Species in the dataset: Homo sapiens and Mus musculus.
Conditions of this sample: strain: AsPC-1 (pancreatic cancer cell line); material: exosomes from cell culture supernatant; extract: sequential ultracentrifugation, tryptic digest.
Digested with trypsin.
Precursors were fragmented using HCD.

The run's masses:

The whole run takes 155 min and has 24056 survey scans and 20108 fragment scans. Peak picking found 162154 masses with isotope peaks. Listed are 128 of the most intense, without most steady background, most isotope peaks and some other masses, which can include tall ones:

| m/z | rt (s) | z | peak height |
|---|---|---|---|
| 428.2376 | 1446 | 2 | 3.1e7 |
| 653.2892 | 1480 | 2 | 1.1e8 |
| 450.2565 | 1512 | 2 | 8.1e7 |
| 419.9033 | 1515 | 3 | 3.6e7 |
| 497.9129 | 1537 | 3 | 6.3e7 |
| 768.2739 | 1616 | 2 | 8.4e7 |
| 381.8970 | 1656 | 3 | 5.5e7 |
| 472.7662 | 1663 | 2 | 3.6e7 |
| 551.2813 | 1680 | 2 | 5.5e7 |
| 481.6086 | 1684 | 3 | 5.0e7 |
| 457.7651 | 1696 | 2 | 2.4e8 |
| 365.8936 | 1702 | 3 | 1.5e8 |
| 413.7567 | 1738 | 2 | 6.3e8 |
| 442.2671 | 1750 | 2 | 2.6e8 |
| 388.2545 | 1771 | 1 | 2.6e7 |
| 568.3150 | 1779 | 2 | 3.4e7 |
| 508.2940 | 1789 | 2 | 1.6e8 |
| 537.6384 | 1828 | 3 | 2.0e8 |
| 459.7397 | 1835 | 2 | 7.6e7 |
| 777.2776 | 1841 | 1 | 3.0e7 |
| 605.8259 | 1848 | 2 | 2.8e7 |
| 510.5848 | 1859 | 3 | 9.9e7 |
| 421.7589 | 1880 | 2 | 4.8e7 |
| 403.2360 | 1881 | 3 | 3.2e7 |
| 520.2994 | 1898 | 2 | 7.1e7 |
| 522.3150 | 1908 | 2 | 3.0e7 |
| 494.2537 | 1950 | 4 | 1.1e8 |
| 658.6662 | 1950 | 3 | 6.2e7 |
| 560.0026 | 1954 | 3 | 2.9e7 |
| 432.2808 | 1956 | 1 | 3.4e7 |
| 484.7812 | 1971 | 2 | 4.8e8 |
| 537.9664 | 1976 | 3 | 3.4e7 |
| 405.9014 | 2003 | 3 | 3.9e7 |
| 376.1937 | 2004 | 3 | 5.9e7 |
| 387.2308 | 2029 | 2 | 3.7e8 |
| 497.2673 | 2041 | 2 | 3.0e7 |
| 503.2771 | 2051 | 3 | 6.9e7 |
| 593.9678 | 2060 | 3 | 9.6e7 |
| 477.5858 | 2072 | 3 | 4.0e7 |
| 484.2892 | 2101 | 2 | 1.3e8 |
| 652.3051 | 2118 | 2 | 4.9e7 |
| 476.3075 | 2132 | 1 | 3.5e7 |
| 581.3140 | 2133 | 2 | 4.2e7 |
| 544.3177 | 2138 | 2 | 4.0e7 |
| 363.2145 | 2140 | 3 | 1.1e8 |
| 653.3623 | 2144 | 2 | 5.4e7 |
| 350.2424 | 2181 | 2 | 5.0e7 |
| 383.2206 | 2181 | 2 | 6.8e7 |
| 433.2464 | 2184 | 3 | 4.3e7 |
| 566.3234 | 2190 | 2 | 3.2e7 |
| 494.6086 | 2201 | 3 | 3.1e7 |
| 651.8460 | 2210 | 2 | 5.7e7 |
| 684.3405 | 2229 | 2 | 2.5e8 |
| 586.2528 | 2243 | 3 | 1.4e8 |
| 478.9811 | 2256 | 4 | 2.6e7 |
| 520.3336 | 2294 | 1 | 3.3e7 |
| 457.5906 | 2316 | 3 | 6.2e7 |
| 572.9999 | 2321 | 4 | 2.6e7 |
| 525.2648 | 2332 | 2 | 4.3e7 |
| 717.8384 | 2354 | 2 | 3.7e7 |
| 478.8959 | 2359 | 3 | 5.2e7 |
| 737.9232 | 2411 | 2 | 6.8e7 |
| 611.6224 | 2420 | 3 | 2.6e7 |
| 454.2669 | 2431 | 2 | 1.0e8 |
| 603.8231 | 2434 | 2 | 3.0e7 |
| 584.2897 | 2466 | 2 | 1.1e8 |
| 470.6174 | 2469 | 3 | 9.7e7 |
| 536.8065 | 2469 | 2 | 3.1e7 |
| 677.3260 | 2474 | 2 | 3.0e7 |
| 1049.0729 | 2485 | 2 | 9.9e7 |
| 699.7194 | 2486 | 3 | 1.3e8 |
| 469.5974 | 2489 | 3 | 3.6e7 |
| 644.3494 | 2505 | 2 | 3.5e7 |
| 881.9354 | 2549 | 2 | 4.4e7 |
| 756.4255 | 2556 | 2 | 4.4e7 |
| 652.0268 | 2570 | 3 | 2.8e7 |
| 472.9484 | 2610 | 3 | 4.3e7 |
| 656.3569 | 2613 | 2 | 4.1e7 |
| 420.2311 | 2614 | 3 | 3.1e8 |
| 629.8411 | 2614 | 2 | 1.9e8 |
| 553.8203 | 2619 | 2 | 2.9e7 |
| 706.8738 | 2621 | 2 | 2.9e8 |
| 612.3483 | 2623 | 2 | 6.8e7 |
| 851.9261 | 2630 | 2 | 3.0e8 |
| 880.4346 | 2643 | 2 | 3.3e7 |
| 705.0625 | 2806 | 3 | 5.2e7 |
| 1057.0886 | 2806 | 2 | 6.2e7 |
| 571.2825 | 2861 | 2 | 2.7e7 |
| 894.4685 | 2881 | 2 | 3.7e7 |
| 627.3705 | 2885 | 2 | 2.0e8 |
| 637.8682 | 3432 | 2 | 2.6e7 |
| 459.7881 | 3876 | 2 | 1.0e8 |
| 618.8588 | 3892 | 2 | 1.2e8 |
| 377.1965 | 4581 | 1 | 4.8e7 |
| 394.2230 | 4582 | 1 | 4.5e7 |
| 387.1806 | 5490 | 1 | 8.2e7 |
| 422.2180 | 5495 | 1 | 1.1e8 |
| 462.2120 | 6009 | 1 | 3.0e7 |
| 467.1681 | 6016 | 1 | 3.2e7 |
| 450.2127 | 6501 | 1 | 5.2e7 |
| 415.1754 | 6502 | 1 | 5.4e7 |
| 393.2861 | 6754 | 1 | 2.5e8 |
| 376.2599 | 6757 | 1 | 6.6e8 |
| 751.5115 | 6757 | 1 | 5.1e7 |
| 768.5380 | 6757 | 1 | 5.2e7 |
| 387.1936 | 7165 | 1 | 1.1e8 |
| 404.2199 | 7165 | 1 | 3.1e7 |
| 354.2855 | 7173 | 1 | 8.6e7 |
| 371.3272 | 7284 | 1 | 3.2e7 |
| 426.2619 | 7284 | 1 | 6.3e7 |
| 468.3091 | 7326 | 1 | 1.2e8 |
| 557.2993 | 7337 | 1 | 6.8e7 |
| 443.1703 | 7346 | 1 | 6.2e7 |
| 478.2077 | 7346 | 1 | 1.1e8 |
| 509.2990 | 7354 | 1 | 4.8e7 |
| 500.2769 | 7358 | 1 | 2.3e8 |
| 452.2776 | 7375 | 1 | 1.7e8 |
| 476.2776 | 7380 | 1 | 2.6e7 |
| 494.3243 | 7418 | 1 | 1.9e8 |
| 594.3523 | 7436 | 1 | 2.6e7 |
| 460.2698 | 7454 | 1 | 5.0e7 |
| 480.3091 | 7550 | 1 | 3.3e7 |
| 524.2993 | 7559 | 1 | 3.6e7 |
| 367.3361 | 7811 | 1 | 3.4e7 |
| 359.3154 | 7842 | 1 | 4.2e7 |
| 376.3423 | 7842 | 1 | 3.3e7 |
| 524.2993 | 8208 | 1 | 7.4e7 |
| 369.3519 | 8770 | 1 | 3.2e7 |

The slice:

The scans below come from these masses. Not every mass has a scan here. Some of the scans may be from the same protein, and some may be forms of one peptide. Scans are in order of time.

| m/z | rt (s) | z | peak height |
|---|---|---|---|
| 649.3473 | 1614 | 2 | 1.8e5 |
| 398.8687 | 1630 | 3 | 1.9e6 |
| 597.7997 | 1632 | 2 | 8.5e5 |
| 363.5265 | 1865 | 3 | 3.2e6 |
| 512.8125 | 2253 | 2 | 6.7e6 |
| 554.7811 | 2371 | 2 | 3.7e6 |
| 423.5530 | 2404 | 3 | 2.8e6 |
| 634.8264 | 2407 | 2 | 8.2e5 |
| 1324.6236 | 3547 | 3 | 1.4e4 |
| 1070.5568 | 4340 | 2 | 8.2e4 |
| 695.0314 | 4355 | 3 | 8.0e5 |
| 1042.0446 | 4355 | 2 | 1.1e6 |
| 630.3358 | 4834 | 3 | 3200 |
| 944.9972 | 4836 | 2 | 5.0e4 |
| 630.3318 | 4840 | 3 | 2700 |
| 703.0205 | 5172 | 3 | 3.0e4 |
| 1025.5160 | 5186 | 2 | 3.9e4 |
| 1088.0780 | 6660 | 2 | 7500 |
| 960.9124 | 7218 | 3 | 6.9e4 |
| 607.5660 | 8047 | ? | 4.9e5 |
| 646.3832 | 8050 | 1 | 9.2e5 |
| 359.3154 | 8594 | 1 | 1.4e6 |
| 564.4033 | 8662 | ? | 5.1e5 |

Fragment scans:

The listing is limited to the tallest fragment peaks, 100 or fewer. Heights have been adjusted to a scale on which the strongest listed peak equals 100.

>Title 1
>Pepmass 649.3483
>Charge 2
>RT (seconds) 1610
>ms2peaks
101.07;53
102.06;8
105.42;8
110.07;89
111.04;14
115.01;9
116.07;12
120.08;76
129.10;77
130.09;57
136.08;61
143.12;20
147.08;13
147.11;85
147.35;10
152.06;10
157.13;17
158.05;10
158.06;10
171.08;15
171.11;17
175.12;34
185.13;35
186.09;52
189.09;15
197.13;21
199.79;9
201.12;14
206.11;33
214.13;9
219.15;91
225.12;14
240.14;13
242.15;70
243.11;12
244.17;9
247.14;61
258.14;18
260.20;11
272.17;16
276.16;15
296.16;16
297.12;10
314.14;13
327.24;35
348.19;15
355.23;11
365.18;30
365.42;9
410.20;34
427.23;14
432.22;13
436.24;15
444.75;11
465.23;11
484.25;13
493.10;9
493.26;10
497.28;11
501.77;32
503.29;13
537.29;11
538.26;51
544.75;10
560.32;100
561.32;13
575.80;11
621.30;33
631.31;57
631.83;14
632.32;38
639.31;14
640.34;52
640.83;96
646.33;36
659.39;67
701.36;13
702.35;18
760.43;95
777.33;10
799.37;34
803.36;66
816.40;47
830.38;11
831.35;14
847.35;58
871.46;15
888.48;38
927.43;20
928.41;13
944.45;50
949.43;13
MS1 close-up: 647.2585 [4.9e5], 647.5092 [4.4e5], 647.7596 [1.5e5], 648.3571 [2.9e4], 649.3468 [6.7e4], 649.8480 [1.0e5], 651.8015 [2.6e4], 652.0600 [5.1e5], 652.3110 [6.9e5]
Hits:
- (pyro)-QLANQTVGRAEK, probability 0.99
Source protein: Rho GTPase-activating protein 17 (ARHGAP17, Q68EM7, Homo sapiens) (or a close relative)
Fragment matches:
| m/z | ion |
|---|---|
| 101.07 | immonium Q |
| 102.06 | immonium E |
| 129.10 | y1-H2O |
| 130.09 | y1-NH3 |
| 147.11 | y1 |
| 197.13 | a2 |
| 225.12 | b2 |
| 258.14 | y2-H2O |
| 276.16 | y2 |
| 296.16 | b3 |
| 314.14 | internal-ANQ |
| 410.20 | b4 |
| 427.23 | internal-LANQ |
| 436.24 | y8-NH3(2+) |
| 444.75 | y8(2+) |
| 493.26 | y9-NH3(2+) |
| 501.77 | y9(2+) |
| 503.29 | y4 |
| 537.29 | y10(2+) |
| 538.26 | b5 |
| 560.32 | y5 |
| 621.30 | b6-H2O |
| 639.31 | b6 |
| 640.34 | precursor-H2O(2+) |
| 640.83 | precursor-NH3(2+) |
| 659.39 | y6 |
| 760.43 | y7 |
| 871.46 | y8-NH3 |
| 888.48 | y8 |

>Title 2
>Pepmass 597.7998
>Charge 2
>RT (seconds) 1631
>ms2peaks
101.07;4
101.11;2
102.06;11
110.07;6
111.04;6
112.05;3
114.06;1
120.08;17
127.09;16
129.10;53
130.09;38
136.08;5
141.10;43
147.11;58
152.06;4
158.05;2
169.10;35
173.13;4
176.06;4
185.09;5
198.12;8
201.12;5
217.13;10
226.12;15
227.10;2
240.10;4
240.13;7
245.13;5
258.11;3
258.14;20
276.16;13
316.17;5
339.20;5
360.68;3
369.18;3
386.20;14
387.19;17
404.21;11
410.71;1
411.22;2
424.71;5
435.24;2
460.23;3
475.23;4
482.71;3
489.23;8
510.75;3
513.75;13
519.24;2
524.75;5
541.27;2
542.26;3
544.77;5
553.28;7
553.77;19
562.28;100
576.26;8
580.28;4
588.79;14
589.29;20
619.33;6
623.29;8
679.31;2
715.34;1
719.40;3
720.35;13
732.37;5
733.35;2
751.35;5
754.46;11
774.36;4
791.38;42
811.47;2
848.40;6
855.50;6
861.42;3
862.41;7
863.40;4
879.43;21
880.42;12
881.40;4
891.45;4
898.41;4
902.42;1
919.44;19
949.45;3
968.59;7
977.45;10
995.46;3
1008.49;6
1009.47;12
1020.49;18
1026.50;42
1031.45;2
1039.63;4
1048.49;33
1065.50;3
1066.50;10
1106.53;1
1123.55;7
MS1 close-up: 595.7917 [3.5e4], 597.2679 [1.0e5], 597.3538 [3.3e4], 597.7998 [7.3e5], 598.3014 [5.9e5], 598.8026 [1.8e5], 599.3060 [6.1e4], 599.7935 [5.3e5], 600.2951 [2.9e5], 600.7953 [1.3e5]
Hits:
- APFFRGDQEK, probability 0.99
Source protein: Transmembrane glycoprotein NMB (Gpnmb, Q99P91, Mus musculus)
Fragment matches:
| m/z | ion |
|---|---|
| 101.07 | immonium Q |
| 101.11 | immonium K |
| 102.06 | immonium E |
| 120.08 | immonium F |
| 129.10 | y1-H2O |
| 130.09 | y1-NH3 |
| 141.10 | a2 |
| 147.11 | y1 |
| 169.10 | b2 |
| 217.13 | internal-PF-CO |
| 240.10 | internal-QE-H2O |
| 245.13 | internal-PF |
| 258.11 | internal-QE |
| 258.14 | y2-H2O |
| 276.16 | y2 |
| 316.17 | b3 |
| 386.20 | y3-H2O |
| 387.19 | y3-NH3 |
| 404.21 | y3 |
| 460.23 | b8(2+) |
| 513.75 | y8(2+) |
| 519.24 | y4 |
| 524.75 | b9(2+) |
| 553.28 | y9-H2O(2+) |
| 553.77 | y9-NH3(2+) |
| 562.28 | y9(2+) |
| 576.26 | y5 |
| 588.79 | precursor-H2O(2+) |
| 589.29 | precursor-NH3(2+) |
| 619.33 | b5 |
| 715.34 | y6-NH3 |
| 720.35 | internal-PFFRGD |
| 732.37 | y6 |
| 774.36 | b7-NH3 |
| 791.38 | b7 |
| 861.42 | y7-H2O |
| 862.41 | y7-NH3 |
| 879.43 | y7 |
| 891.45 | a8 |
| 902.42 | b8-NH3 |
| 919.44 | b8 |
| 1008.49 | y8-H2O |
| 1009.47 | y8-NH3 |
| 1020.49 | a9 |
| 1026.50 | y8 |
| 1048.49 | b9 |
| 1106.53 | y9-NH3 |
| 1123.55 | y9 |

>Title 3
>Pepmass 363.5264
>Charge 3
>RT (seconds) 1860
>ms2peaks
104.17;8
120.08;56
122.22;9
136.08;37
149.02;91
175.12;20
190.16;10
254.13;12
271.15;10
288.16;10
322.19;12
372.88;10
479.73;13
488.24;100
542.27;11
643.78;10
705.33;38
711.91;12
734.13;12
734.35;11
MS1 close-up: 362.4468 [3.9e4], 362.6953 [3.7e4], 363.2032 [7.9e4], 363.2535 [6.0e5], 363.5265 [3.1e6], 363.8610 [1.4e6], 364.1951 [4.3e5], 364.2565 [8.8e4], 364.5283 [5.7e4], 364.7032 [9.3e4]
Hits:
- INRYGYFR, probability 0.99
Source protein: Transmembrane glycoprotein NMB (Gpnmb, Q99P91, Mus musculus)
Fragment matches:
| m/z | ion |
|---|---|
| 120.08 | immonium F |
| 136.08 | immonium Y |
| 175.12 | y1 |
| 271.15 | internal-NR |
| 322.19 | y2 |
| 479.73 | y7-NH3(2+) |
| 488.24 | y7(2+) |
| 542.27 | y4 |
| 705.33 | y5 |

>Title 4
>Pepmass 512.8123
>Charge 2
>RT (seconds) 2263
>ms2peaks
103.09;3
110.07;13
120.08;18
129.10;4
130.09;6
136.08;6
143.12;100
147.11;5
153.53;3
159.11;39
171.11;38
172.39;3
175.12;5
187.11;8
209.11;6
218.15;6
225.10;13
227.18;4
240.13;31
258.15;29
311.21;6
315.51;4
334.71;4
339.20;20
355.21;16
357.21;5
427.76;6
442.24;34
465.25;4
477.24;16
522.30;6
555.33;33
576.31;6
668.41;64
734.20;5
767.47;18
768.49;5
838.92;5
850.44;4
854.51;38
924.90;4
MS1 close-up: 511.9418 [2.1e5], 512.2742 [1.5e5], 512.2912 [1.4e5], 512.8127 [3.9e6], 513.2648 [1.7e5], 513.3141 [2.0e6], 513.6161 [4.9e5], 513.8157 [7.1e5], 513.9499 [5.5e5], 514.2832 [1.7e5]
Hits:
- GLSVLLSHAK, probability 0.99
Source protein: Transmembrane glycoprotein NMB (Gpnmb, Q99P91, Mus musculus)
Fragment matches:
| m/z | ion |
|---|---|
| 110.07 | immonium H |
| 129.10 | y1-H2O |
| 130.09 | y1-NH3 |
| 143.12 | a2 |
| 147.11 | y1 |
| 159.11 | internal-SV-CO |
| 171.11 | b2 |
| 187.11 | internal-SV |
| 209.11 | internal-HA |
| 218.15 | y2 |
| 225.10 | internal-SH |
| 227.18 | internal-LL |
| 240.13 | b3-H2O |
| 258.15 | b3 |
| 334.71 | y6(2+) |
| 339.20 | b4-H2O |
| 355.21 | y3 |
| 357.21 | b4 |
| 427.76 | y8(2+) |
| 442.24 | y4 |
| 555.33 | y5 |
| 668.41 | y6 |
| 767.47 | y7 |
| 854.51 | y8 |

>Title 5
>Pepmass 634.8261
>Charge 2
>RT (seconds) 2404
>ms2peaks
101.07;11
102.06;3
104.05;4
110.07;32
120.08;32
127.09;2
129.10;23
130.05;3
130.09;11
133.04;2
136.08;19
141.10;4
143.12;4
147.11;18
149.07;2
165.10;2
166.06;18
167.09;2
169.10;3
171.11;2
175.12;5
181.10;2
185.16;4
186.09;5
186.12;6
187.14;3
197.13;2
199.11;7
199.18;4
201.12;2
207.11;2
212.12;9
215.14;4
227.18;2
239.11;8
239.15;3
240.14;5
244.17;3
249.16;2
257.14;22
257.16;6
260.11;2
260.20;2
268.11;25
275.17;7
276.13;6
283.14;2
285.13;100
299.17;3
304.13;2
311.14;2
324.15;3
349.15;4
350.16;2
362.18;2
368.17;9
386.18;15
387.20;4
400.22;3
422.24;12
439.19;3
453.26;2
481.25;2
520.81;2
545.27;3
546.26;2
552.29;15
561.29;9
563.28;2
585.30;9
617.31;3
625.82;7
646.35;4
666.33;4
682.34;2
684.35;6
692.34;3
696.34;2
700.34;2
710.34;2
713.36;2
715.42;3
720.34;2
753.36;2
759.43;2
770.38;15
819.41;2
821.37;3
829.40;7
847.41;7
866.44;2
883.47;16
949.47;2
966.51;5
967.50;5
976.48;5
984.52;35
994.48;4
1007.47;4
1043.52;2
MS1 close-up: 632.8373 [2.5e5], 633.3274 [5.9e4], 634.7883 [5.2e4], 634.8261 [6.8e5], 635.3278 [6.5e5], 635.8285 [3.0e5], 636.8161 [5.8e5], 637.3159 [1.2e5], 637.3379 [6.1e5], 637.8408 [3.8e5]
Hits:
- FHTLGQYFQK, probability 0.99
Source protein: Transmembrane glycoprotein NMB (Gpnmb, Q99P91, Mus musculus)
Fragment matches:
| m/z | ion |
|---|---|
| 101.07 | immonium Q |
| 110.07 | immonium H |
| 120.08 | immonium F |
| 129.10 | y1-H2O |
| 130.09 | y1-NH3 |
| 136.08 | immonium Y |
| 143.12 | internal-LG-CO |
| 147.11 | y1 |
| 171.11 | internal-LG |
| 186.09 | internal-GQ |
| 187.14 | internal-TL-CO |
| 197.13 | internal-TL-H2O |
| 215.14 | internal-TL |
| 239.11 | internal-HT |
| 257.14 | a2 |
| 257.16 | y2-H2O |
| 275.17 | y2 |
| 276.13 | internal-FQ |
| 283.14 | internal-YF-CO |
| 285.13 | b2 |
| 299.17 | internal-LGQ |
| 311.14 | internal-YF |
| 349.15 | internal-GQY |
| 368.17 | b3-H2O |
| 386.18 | b3 |
| 400.22 | internal-TLGQ |
| 422.24 | y3 |
| 481.25 | b4-H2O |
| 552.29 | y9-H2O(2+) |
| 561.29 | y9(2+) |
| 585.30 | y4 |
| 625.82 | precursor-H2O(2+) |
| 666.33 | b6-H2O |
| 684.35 | b6 |
| 696.34 | y5-NH3 |
| 713.36 | y5 |
| 753.36 | y6-NH3 |
| 770.38 | y6 |
| 829.40 | b7-H2O |
| 847.41 | b7 |
| 866.44 | y7-NH3 |
| 883.47 | y7 |
| 966.51 | y8-H2O |
| 967.50 | y8-NH3 |
| 976.48 | b8-H2O |
| 984.52 | y8 |
| 994.48 | b8 |

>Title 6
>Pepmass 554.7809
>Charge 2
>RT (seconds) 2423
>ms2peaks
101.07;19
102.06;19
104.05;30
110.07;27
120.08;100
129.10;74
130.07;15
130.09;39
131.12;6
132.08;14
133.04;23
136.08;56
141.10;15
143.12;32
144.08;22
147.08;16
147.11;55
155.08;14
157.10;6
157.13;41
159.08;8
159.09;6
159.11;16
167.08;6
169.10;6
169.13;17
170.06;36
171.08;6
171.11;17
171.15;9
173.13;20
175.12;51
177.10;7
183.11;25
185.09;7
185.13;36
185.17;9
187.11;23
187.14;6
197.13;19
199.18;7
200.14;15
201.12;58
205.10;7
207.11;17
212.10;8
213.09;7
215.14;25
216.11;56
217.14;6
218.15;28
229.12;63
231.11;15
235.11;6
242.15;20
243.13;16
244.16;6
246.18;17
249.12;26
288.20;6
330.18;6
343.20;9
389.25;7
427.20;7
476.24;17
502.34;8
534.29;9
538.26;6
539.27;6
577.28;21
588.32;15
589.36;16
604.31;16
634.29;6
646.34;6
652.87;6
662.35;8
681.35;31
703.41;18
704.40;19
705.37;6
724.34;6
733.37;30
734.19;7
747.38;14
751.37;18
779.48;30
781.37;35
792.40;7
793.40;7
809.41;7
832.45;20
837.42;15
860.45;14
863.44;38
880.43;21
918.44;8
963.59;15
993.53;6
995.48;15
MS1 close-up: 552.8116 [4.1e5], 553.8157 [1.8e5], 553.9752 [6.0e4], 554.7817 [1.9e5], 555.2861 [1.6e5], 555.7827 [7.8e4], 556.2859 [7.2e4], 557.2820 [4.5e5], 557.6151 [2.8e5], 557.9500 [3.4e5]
Hits:
- IDVGFTDDVK, probability 0.99
Source protein: IST1 homolog (IST1, P53990, Homo sapiens)
Fragment matches:
| m/z | ion |
|---|---|
| 120.08 | immonium F |
| 129.10 | y1-H2O |
| 130.09 | y1-NH3 |
| 147.11 | y1 |
| 201.12 | a2 |
| 229.12 | b2 |
| 246.18 | y2 |
| 343.20 | y3-H2O |
| 476.24 | y4 |
| 577.28 | y5 |
| 724.34 | y6 |
| 781.37 | y7 |
| 880.43 | y8 |
| 995.48 | y9 |

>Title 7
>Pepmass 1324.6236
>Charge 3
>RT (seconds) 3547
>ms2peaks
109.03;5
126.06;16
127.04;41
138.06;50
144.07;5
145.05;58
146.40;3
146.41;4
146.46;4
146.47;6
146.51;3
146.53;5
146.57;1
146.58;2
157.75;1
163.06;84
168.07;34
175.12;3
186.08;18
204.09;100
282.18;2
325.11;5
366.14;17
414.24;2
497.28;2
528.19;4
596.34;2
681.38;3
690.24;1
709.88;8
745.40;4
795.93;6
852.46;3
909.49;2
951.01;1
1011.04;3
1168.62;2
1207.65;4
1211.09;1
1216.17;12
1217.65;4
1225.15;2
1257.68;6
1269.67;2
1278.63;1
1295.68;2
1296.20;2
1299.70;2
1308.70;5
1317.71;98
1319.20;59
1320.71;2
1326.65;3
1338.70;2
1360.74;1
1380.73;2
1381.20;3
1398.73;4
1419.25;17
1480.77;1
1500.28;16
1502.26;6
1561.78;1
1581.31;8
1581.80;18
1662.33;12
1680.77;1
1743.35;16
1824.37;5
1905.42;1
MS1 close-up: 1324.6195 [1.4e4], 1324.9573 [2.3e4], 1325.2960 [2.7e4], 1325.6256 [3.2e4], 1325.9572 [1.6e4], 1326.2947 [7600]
Hits:
- VSINTVN(HexNAc2Hex7)LTAGPQVMEVTVFRR, probability 0.90
Source protein: Transmembrane glycoprotein NMB (Gpnmb, Q99P91, Mus musculus)
Fragment matches:
| m/z | ion |
|---|---|
| 138.06 | ox HexNAc fragment |
| 144.07 | ox HexNAc fragment |
| 168.07 | ox HexNAc-2H2O |
| 175.12 | y1 |
| 186.08 | ox HexNAc-H2O |
| 204.09 | ox HexNAc |
| 282.18 | b3-H2O |
| 366.14 | ox HexHexNAc |
| 414.24 | b4 |
| 497.28 | b5-H2O |
| 528.19 | ox Hex2HexNAc |
| 596.34 | b6-H2O |
| 681.38 | y11(2+) |
| 709.88 | y12(2+) |
| 745.40 | y13(2+) |
| 795.93 | y14(2+) |
| 852.46 | y15(2+) |
| 909.49 | y16(2+) |
| 1216.17 | Y0(2+) |
| 1295.68 | b13 |
| 1317.71 | Y1(2+) |
| 1419.25 | Y2(2+) |
| 1500.28 | Y3(2+) |
| 1581.31 | Y4(2+) |
| 1581.80 | Y4(2+)+i |
| 1662.33 | Y5(2+) |

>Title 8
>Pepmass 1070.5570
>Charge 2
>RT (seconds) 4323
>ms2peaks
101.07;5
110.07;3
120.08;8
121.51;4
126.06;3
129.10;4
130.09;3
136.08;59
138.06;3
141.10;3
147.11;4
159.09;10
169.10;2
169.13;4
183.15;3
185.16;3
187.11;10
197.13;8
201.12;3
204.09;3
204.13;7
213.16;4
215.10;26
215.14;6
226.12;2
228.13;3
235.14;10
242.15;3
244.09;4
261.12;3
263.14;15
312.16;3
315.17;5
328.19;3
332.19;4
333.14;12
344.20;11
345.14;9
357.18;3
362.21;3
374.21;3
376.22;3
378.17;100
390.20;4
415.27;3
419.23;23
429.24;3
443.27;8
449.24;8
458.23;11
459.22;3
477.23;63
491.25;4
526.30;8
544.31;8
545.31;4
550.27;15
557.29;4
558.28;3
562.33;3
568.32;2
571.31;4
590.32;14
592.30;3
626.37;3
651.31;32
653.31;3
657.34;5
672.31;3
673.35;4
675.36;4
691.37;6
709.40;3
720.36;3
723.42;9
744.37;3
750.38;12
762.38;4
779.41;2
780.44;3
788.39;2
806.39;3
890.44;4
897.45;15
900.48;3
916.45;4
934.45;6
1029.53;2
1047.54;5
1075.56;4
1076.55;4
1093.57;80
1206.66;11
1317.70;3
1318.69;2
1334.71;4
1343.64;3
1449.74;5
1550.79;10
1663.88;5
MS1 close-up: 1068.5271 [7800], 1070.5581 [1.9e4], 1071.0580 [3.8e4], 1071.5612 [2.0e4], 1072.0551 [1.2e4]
Hits:
- DVYVITDQIPVFVTMSQK(cam), probability 0.60
Source protein: Transmembrane glycoprotein NMB (Gpnmb, Q99P91, Mus musculus), if the peptide is right
Fragment matches:
| m/z | ion |
|---|---|
| 101.07 | immonium Q |
| 120.08 | immonium F |
| 136.08 | immonium Y |
| 169.13 | internal-PV-CO |
| 185.16 | internal-VI-CO |
| 187.11 | a2 |
| 197.13 | internal-PV |
| 201.12 | internal-VT |
| 204.13 | y1 |
| 213.16 | internal-VI |
| 215.10 | b2 |
| 215.14 | internal-IT |
| 235.14 | internal-VY-CO |
| 242.15 | internal-QI |
| 244.09 | internal-DQ |
| 263.14 | internal-VY |
| 315.17 | y2-NH3 |
| 332.19 | y2 |
| 344.20 | internal-PVF |
| 345.14 | internal-TDQ |
| 357.18 | internal-DQI |
| 362.21 | internal-VYV |
| 376.22 | internal-YVI |
| 378.17 | b3 |
| 419.23 | y3 |
| 429.24 | internal-VITD |
| 443.27 | internal-PVFV |
| 449.24 | a4 |
| 458.23 | internal-ITDQ |
| 459.22 | b4-H2O |
| 477.23 | b4 |
| 544.31 | internal-PVFVT |
| 550.27 | y4 |
| 562.33 | a5 |
| 590.32 | b5 |
| 651.31 | y5 |
| 673.35 | b6-H2O |
| 691.37 | b6 |
| 750.38 | y6 |
| 788.39 | b7-H2O |
| 806.39 | b7 |
| 897.45 | y7 |
| 916.45 | b8-H2O |
| 934.45 | b8 |
| 1029.53 | b9-H2O |
| 1047.54 | b9 |
| 1075.56 | y9-H2O |
| 1076.55 | y9-NH3 |
| 1093.57 | y9 |
| 1206.66 | y10 |
| 1317.70 | y11-NH3 |
| 1334.71 | y11 |
| 1449.74 | y12 |
| 1550.79 | y13 |
| 1663.88 | y14 |

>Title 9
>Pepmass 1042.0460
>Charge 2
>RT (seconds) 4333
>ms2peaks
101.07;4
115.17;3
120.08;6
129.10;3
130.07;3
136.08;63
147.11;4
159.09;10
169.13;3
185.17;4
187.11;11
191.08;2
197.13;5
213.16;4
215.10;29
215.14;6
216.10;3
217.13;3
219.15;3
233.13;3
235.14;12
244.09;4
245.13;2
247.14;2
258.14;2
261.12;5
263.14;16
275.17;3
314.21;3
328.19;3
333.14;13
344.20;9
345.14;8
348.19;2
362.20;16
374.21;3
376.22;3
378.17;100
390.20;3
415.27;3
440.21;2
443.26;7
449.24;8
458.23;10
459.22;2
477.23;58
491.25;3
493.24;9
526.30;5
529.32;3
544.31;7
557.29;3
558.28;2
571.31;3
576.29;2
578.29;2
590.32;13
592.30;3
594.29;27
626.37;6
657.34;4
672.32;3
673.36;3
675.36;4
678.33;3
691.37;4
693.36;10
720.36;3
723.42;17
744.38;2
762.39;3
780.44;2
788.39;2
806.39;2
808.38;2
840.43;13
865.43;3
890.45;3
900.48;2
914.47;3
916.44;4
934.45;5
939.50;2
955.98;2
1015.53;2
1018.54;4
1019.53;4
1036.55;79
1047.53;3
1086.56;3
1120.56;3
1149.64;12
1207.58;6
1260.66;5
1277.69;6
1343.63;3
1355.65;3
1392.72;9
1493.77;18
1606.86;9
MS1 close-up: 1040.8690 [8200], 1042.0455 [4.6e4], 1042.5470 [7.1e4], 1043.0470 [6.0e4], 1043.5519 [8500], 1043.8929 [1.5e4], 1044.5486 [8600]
Hits:
- DVYVITDQIPVFVTMSQK, probability 0.99
Source protein: Transmembrane glycoprotein NMB (Gpnmb, Q99P91, Mus musculus)
Fragment matches:
| m/z | ion |
|---|---|
| 101.07 | immonium Q |
| 120.08 | immonium F |
| 129.10 | y1-H2O |
| 136.08 | immonium Y |
| 147.11 | y1 |
| 169.13 | internal-PV-CO |
| 185.17 | internal-VI-CO |
| 187.11 | a2 |
| 197.13 | internal-PV |
| 213.16 | internal-VI |
| 215.10 | b2 |
| 215.14 | internal-IT |
| 219.15 | internal-VF-CO |
| 235.14 | internal-VY-CO |
| 244.09 | internal-DQ |
| 247.14 | internal-VF |
| 258.14 | y2-NH3 |
| 263.14 | internal-VY |
| 275.17 | y2 |
| 314.21 | internal-VIT |
| 344.20 | y3-H2O |
| 345.14 | internal-TDQ |
| 348.19 | internal-FVT |
| 362.20 | y3 |
| 376.22 | internal-YVI |
| 378.17 | b3 |
| 443.26 | internal-PVFV |
| 449.24 | a4 |
| 458.23 | internal-ITDQ |
| 477.23 | b4 |
| 493.24 | y4 |
| 544.31 | internal-PVFVT |
| 590.32 | b5 |
| 594.29 | y5 |
| 673.36 | b6-H2O |
| 691.37 | b6 |
| 693.36 | y6 |
| 788.39 | b7-H2O |
| 806.39 | b7 |
| 840.43 | y7 |
| 916.44 | b8-H2O |
| 934.45 | b8 |
| 939.50 | y8 |
| 1018.54 | y9-H2O |
| 1019.53 | y9-NH3 |
| 1036.55 | y9 |
| 1047.53 | b9 |
| 1149.64 | y10 |
| 1260.66 | y11-NH3 |
| 1277.69 | y11 |
| 1392.72 | y12 |
| 1493.77 | y13 |
| 1606.86 | y14 |

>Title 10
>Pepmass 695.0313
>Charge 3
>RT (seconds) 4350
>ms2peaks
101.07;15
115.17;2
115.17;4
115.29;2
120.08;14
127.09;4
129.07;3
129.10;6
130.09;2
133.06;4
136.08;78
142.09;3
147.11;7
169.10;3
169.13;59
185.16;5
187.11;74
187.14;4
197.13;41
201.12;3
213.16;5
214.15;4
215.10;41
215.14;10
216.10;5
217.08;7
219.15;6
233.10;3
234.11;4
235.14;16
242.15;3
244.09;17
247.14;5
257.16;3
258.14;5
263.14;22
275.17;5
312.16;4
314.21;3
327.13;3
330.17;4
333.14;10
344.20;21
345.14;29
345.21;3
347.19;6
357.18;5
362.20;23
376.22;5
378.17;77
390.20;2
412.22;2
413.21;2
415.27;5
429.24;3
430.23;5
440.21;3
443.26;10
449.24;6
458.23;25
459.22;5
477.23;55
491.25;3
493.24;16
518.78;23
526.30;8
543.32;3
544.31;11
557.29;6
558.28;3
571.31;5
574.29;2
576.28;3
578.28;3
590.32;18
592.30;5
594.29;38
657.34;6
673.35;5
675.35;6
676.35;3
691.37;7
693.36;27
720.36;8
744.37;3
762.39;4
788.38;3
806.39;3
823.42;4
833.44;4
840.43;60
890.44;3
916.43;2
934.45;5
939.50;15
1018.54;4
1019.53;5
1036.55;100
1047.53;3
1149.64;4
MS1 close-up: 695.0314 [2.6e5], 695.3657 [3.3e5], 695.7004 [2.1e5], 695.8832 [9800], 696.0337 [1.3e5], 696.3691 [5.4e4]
The same neutral mass as scan 9, in a different charge state and at about the same time. Recurring here: that scan's y3, y4, y5, y6, y7, y8, y9 and y10.
Hits:
- DVYVITDQIPVFVTMSQK, probability 0.99
Source protein: Transmembrane glycoprotein NMB (Gpnmb, Q99P91, Mus musculus)
Fragment matches:
| m/z | ion |
|---|---|
| 101.07 | immonium Q |
| 120.08 | immonium F |
| 129.10 | y1-H2O |
| 130.09 | y1-NH3 |
| 136.08 | immonium Y |
| 147.11 | y1 |
| 169.13 | internal-PV-CO |
| 185.16 | internal-VI-CO |
| 187.11 | a2 |
| 187.14 | internal-IT-CO |
| 197.13 | internal-PV |
| 201.12 | internal-VT |
| 213.16 | internal-VI |
| 214.15 | internal-QI-CO |
| 215.10 | b2 |
| 215.14 | internal-IT |
| 217.08 | internal-TD |
| 219.15 | internal-VF-CO |
| 233.10 | internal-TM |
| 235.14 | internal-VY-CO |
| 242.15 | internal-QI |
| 244.09 | internal-DQ |
| 247.14 | internal-VF |
| 257.16 | y2-H2O |
| 258.14 | y2-NH3 |
| 263.14 | internal-VY |
| 275.17 | y2 |
| 314.21 | internal-VIT |
| 327.13 | internal-TDQ-H2O |
| 344.20 | y3-H2O |
| 345.14 | internal-TDQ |
| 357.18 | internal-DQI |
| 362.20 | y3 |
| 376.22 | internal-YVI |
| 378.17 | b3 |
| 429.24 | internal-VITD |
| 443.26 | internal-PVFV |
| 449.24 | a4 |
| 458.23 | internal-ITDQ |
| 477.23 | b4 |
| 493.24 | y4 |
| 518.78 | y9(2+) |
| 544.31 | internal-PVFVT |
| 576.28 | y5-H2O |
| 590.32 | b5 |
| 594.29 | y5 |
| 673.35 | b6-H2O |
| 675.35 | y6-H2O |
| 691.37 | b6 |
| 693.36 | y6 |
| 788.38 | b7-H2O |
| 806.39 | b7 |
| 840.43 | y7 |
| 916.43 | b8-H2O |
| 934.45 | b8 |
| 939.50 | y8 |
| 1018.54 | y9-H2O |
| 1019.53 | y9-NH3 |
| 1036.55 | y9 |
| 1047.53 | b9 |
| 1149.64 | y10 |

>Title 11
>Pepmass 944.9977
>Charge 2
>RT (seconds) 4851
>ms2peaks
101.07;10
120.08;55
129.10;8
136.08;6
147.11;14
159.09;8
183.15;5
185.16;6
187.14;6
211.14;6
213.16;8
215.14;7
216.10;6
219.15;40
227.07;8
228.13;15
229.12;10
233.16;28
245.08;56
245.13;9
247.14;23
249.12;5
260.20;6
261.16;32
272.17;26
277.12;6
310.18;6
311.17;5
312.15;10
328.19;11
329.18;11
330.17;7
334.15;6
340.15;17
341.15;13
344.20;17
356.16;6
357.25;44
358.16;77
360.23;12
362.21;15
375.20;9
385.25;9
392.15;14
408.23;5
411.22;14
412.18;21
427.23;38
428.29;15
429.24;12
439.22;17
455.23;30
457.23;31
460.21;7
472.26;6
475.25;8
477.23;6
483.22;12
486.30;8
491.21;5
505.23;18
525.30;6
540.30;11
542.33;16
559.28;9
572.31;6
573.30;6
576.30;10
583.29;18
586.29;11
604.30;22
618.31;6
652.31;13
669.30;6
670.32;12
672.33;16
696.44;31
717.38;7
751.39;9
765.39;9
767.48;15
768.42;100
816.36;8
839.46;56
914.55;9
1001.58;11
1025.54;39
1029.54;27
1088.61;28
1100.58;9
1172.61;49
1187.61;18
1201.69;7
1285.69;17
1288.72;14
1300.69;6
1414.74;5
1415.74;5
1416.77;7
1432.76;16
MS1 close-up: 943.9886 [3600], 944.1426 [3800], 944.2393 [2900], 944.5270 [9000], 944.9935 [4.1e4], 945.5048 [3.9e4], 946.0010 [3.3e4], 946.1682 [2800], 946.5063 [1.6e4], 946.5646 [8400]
Hits:
- EDLVFIFWAPENAPLK, probability 0.99
Source protein: Cofilin-1 (Cfl1, P18760, Mus musculus)
Fragment matches:
| m/z | ion |
|---|---|
| 120.08 | immonium F |
| 129.10 | y1-H2O |
| 147.11 | y1 |
| 159.09 | immonium W |
| 183.15 | internal-PL-CO |
| 185.16 | internal-LV-CO |
| 211.14 | internal-PL |
| 213.16 | internal-LV |
| 219.15 | internal-VF-CO |
| 227.07 | b2-H2O |
| 229.12 | internal-DL |
| 233.16 | internal-FI-CO |
| 245.08 | b2 |
| 247.14 | internal-VF |
| 260.20 | y2 |
| 261.16 | internal-FI |
| 328.19 | internal-DLV |
| 330.17 | a3 |
| 334.15 | internal-FW |
| 340.15 | b3-H2O |
| 341.15 | internal-PEN |
| 357.25 | y3 |
| 358.16 | b3 |
| 360.23 | internal-LVF |
| 408.23 | internal-FIF |
| 412.18 | internal-APEN |
| 428.29 | y4 |
| 429.24 | a4 |
| 439.22 | b4-H2O |
| 457.23 | b4 |
| 475.25 | internal-DLVF |
| 542.33 | y5 |
| 576.30 | a5 |
| 586.29 | b5-H2O |
| 604.30 | b5 |
| 717.38 | b6 |
| 751.39 | y7-NH3 |
| 768.42 | y7 |
| 839.46 | y8 |
| 1025.54 | y9 |
| 1172.61 | y10 |
| 1285.69 | y11 |
| 1415.74 | y12-NH3 |
| 1432.76 | y12 |

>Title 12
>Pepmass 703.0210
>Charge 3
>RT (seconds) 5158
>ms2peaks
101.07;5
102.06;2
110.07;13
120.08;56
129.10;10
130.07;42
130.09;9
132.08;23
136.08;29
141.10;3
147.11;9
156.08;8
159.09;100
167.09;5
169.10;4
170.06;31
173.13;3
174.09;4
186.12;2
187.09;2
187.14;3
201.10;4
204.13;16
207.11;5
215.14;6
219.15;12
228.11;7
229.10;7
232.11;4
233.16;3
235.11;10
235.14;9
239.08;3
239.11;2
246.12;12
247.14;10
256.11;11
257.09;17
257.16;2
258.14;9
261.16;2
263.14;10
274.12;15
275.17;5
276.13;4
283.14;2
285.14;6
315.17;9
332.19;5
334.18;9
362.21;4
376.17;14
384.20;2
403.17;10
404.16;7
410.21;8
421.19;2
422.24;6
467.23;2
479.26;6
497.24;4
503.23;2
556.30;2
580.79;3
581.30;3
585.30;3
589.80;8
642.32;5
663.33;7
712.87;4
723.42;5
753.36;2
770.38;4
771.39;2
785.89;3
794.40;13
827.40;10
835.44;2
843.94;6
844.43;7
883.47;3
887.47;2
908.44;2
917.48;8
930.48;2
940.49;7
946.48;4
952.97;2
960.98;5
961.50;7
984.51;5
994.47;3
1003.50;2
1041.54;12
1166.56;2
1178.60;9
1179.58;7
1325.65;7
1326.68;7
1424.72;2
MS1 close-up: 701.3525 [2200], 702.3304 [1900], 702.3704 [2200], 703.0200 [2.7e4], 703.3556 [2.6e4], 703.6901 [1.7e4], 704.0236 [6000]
Hits: not identified

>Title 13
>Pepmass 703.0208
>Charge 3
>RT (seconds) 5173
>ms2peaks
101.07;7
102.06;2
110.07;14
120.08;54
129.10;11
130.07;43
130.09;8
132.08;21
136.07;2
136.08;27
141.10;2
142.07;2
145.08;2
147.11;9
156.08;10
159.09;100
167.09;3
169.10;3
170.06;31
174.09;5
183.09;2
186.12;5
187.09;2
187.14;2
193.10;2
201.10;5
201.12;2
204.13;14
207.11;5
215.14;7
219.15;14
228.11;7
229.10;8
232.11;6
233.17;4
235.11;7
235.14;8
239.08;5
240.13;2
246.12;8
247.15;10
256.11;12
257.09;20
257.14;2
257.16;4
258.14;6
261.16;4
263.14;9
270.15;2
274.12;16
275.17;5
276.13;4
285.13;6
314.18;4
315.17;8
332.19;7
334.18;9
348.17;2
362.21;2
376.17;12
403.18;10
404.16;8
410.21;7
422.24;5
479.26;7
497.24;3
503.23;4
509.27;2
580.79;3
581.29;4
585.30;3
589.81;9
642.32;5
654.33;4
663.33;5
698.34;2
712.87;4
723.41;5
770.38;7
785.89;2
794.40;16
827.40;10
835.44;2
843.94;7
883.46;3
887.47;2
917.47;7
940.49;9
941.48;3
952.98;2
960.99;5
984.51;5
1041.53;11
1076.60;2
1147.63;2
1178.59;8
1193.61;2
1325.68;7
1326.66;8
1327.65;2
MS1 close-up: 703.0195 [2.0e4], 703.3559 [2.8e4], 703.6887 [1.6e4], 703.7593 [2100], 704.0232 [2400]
Hits: no confident match

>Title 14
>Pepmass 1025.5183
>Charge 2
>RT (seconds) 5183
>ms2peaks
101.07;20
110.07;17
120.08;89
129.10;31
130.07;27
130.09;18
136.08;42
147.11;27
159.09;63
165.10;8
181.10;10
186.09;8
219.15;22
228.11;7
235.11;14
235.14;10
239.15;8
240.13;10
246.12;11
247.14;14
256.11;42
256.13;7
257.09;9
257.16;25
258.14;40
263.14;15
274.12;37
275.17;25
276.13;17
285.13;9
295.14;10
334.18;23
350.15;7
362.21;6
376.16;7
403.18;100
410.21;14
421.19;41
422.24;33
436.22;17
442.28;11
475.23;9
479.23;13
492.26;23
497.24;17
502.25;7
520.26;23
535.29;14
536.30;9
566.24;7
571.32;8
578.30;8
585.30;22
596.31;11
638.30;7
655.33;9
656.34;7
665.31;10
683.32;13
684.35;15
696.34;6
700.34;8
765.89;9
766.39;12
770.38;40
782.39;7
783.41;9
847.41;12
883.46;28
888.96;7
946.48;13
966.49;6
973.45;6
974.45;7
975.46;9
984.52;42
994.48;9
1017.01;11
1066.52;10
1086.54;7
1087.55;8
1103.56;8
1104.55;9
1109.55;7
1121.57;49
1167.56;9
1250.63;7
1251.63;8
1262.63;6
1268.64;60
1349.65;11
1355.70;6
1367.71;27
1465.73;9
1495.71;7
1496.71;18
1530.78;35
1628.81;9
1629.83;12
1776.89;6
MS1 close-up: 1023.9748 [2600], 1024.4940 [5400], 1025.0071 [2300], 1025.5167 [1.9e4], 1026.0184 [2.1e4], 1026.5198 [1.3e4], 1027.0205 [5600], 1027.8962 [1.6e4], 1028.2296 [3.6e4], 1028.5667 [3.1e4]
Relative to scan 5, this peptide measures about 781.38 Da heavier. Recurring here: that scan's y1, y2, y3, y4, y6, y7 and y8. Moved by the same mass: scan 5's b2 to 1066.52 (b8 here), b3 to 1167.56 (b9 here), b6 to 1465.73 (b12 here).
Hits:
- WSFVYVFHTLGQYFQK, probability 0.98
Source protein: Transmembrane glycoprotein NMB (Gpnmb, Q99P91, Mus musculus)
Fragment matches:
| m/z | ion |
|---|---|
| 101.07 | immonium Q |
| 110.07 | immonium H |
| 120.08 | immonium F |
| 129.10 | y1-H2O |
| 130.09 | y1-NH3 |
| 136.08 | immonium Y |
| 147.11 | y1 |
| 159.09 | immonium W |
| 186.09 | internal-GQ |
| 219.15 | internal-FV-CO |
| 235.11 | internal-SF |
| 235.14 | internal-VY-CO |
| 246.12 | a2 |
| 247.14 | internal-FV |
| 256.11 | b2-H2O |
| 257.16 | y2-H2O |
| 258.14 | y2-NH3 |
| 263.14 | internal-VY |
| 274.12 | b2 |
| 275.17 | y2 |
| 276.13 | internal-FQ |
| 285.13 | internal-FH |
| 334.18 | internal-SFV |
| 362.21 | internal-VYV |
| 403.18 | b3-H2O |
| 410.21 | internal-FVY |
| 421.19 | b3 |
| 422.24 | y3 |
| 492.26 | a4 |
| 497.24 | internal-SFVY |
| 502.25 | b4-H2O |
| 520.26 | b4 |
| 585.30 | y4 |
| 655.33 | a5 |
| 665.31 | b5-H2O |
| 683.32 | b5 |
| 696.34 | y5-NH3 |
| 765.89 | y12(2+) |
| 766.39 | y12(2+)+i |
| 770.38 | y6 |
| 782.39 | b6 |
| 883.46 | y7 |
| 888.96 | y14(2+) |
| 984.52 | y8 |
| 1017.01 | precursor-NH3(2+) |
| 1066.52 | b8 |
| 1103.56 | y9-H2O |
| 1104.55 | y9-NH3 |
| 1121.57 | y9 |
| 1167.56 | b9 |
| 1250.63 | y10-H2O |
| 1251.63 | y10-H2O+i |
| 1262.63 | b10-H2O |
| 1268.64 | y10 |
| 1367.71 | y11 |
| 1465.73 | b12 |
| 1530.78 | y12 |

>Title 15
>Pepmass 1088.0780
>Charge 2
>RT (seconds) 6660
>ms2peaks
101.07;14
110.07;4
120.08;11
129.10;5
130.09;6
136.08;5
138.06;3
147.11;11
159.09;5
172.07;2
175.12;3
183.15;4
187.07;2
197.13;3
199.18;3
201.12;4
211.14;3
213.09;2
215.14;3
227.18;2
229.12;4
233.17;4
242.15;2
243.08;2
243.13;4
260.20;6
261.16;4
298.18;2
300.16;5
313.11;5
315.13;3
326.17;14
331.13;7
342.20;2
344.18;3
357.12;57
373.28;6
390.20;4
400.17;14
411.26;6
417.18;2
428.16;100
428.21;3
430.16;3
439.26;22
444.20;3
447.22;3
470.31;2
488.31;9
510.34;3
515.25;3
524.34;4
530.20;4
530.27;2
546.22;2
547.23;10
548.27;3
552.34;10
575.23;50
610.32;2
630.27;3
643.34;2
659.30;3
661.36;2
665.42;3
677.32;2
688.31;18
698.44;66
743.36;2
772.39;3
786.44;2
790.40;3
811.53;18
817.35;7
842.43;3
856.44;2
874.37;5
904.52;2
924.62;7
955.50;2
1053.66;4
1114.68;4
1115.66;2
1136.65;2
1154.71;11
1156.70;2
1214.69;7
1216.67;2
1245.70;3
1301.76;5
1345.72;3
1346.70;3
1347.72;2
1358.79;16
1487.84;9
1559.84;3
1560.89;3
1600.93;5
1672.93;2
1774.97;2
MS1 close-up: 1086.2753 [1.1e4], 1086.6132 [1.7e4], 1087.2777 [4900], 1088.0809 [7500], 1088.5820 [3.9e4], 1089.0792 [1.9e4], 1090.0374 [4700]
Hits:
- (pyro)-QMNAFLEGFTELLPIDLIK, probability 0.99
Source protein: E3 ubiquitin-protein ligase NEDD4-like (NEDD4L, Q96PU5, Homo sapiens)
Fragment matches:
| m/z | ion |
|---|---|
| 101.07 | immonium Q |
| 120.08 | immonium F |
| 129.10 | y1-H2O |
| 130.09 | y1-NH3 |
| 147.11 | y1 |
| 183.15 | internal-LP-CO |
| 187.07 | internal-EG |
| 199.18 | internal-LL-CO |
| 201.12 | internal-ID-CO |
| 211.14 | internal-LP |
| 215.14 | internal-LE-CO |
| 227.18 | internal-LL |
| 229.12 | internal-ID |
| 233.17 | internal-FL-CO |
| 243.08 | b2 |
| 243.13 | internal-LE |
| 260.20 | y2 |
| 261.16 | internal-FL |
| 300.16 | internal-LEG |
| 326.17 | internal-PID |
| 342.20 | internal-IDL |
| 344.18 | internal-TEL |
| 357.12 | b3 |
| 373.28 | y3 |
| 390.20 | internal-FLE |
| 400.17 | a4 |
| 428.16 | b4 |
| 439.26 | internal-LPID |
| 447.22 | internal-FLEG |
| 488.31 | y4 |
| 547.23 | a5 |
| 552.34 | internal-PIDLI |
| 575.23 | b5 |
| 688.31 | b6 |
| 698.44 | y6 |
| 811.53 | y7 |
| 817.35 | b7 |
| 874.37 | b8 |
| 924.62 | y8 |
| 1053.66 | y9 |
| 1154.71 | y10 |
| 1301.76 | y11 |
| 1358.79 | y12 |
| 1487.84 | y13 |
| 1600.93 | y14 |

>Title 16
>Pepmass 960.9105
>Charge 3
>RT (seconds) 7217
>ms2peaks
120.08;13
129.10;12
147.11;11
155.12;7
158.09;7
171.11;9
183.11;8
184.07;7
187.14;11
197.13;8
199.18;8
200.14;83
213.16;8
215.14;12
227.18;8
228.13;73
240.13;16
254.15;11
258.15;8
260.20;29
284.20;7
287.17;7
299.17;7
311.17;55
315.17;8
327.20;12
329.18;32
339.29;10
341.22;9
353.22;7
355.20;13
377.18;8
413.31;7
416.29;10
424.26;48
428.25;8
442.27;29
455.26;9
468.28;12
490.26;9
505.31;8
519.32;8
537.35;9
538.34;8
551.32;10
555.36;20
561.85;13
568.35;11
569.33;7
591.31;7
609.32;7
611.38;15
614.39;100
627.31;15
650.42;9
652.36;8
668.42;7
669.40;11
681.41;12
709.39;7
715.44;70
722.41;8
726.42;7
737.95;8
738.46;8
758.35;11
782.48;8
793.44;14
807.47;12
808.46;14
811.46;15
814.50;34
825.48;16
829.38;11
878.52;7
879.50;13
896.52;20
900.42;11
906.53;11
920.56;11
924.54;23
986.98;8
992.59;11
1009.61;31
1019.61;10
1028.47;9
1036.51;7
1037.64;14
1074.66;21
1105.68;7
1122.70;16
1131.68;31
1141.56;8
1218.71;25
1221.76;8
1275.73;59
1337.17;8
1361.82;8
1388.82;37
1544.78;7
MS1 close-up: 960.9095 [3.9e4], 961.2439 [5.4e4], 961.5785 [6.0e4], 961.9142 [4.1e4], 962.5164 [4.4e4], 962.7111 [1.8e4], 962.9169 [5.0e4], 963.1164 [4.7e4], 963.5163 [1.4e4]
Hits:
- NITLLNGVAIIVGTIIGSGIFVTPTGVLK, probability 0.99
Source protein: Large neutral amino acids transporter small subunit 1 (SLC7A5, Q01650, Homo sapiens)
Fragment matches:
| m/z | ion |
|---|---|
| 120.08 | immonium F |
| 129.10 | y1-H2O |
| 147.11 | y1 |
| 171.11 | internal-VA |
| 187.14 | internal-IT-CO |
| 197.13 | internal-IT-H2O |
| 199.18 | internal-LL-CO |
| 200.14 | a2 |
| 213.16 | internal-IV |
| 215.14 | internal-IT |
| 227.18 | internal-LL |
| 228.13 | b2 |
| 240.13 | internal-VGT-H2O |
| 258.15 | internal-VGT |
| 260.20 | y2 |
| 284.20 | internal-VAI |
| 311.17 | b3-H2O |
| 315.17 | internal-IGSG |
| 329.18 | b3 |
| 341.22 | internal-LLN |
| 355.20 | internal-PTGV |
| 416.29 | y4 |
| 424.26 | b4-H2O |
| 442.27 | b4 |
| 468.28 | internal-PTGVL |
| 537.35 | b5-H2O |
| 555.36 | b5 |
| 614.39 | y6 |
| 652.36 | b6-NH3 |
| 669.40 | b6 |
| 709.39 | b7-NH3 |
| 715.44 | y7 |
| 726.42 | b7 |
| 807.47 | b8-H2O |
| 808.46 | b8-NH3 |
| 814.50 | y8 |
| 825.48 | b8 |
| 879.50 | b9-NH3 |
| 896.52 | b9 |
| 1009.61 | b10 |
| 1019.61 | y21-H2O(2+) |
| 1074.66 | y10 |
| 1122.70 | b11 |
| 1131.68 | y11 |
| 1218.71 | y12 |
| 1221.76 | b12 |
| 1275.73 | y13 |
| 1361.82 | b14-H2O |
| 1388.82 | y14 |

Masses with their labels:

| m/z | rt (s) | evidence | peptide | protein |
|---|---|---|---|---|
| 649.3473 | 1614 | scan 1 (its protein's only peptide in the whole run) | (pyro)-QLANQTVGRAEK | ARHGAP17 (or a close relative) (rests on one peptide) |
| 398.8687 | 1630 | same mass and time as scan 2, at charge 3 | APFFRGDQEK | Gpnmb |
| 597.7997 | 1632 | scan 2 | APFFRGDQEK | Gpnmb |
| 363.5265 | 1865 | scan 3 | INRYGYFR | Gpnmb |
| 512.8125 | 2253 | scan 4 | GLSVLLSHAK | Gpnmb |
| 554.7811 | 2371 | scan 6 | IDVGFTDDVK | IST1 |
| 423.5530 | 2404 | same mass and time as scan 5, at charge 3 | FHTLGQYFQK | Gpnmb |
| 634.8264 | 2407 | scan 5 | FHTLGQYFQK | Gpnmb |
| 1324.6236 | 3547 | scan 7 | VSINTVN(HexNAc2Hex7)LTAGPQVMEVTVFRR | Gpnmb |
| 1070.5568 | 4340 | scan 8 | DVYVITDQIPVFVTMSQK(cam) (uncertain) | Gpnmb, if the peptide is right |
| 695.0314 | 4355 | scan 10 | DVYVITDQIPVFVTMSQK | Gpnmb |
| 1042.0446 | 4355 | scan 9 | DVYVITDQIPVFVTMSQK | Gpnmb |
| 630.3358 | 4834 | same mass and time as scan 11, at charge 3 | EDLVFIFWAPENAPLK | Cfl1 |
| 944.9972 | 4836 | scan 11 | EDLVFIFWAPENAPLK | Cfl1 |
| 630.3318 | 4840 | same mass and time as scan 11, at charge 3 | EDLVFIFWAPENAPLK | Cfl1 |
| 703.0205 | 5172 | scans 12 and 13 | no label | - |
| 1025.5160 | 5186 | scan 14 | WSFVYVFHTLGQYFQK | Gpnmb |
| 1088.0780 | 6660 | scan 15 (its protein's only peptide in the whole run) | (pyro)-QMNAFLEGFTELLPIDLIK | NEDD4L (rests on one peptide) |
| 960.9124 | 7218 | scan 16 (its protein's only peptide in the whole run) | NITLLNGVAIIVGTIIGSGIFVTPTGVLK | SLC7A5 (rests on one peptide) |
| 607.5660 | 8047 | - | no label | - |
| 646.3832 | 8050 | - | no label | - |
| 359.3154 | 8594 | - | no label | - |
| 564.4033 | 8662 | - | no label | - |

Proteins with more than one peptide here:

- Scans 2, 3, 4, 5, 7, 9, 10 and 14: 7 peptides of Transmembrane glycoprotein NMB (Gpnmb, Q99P91, Mus musculus). These scans cover residues 171-186, 194-215, 228-245, 375-382 and 544-563 of its 574 residues. Scan 8 may belong here too.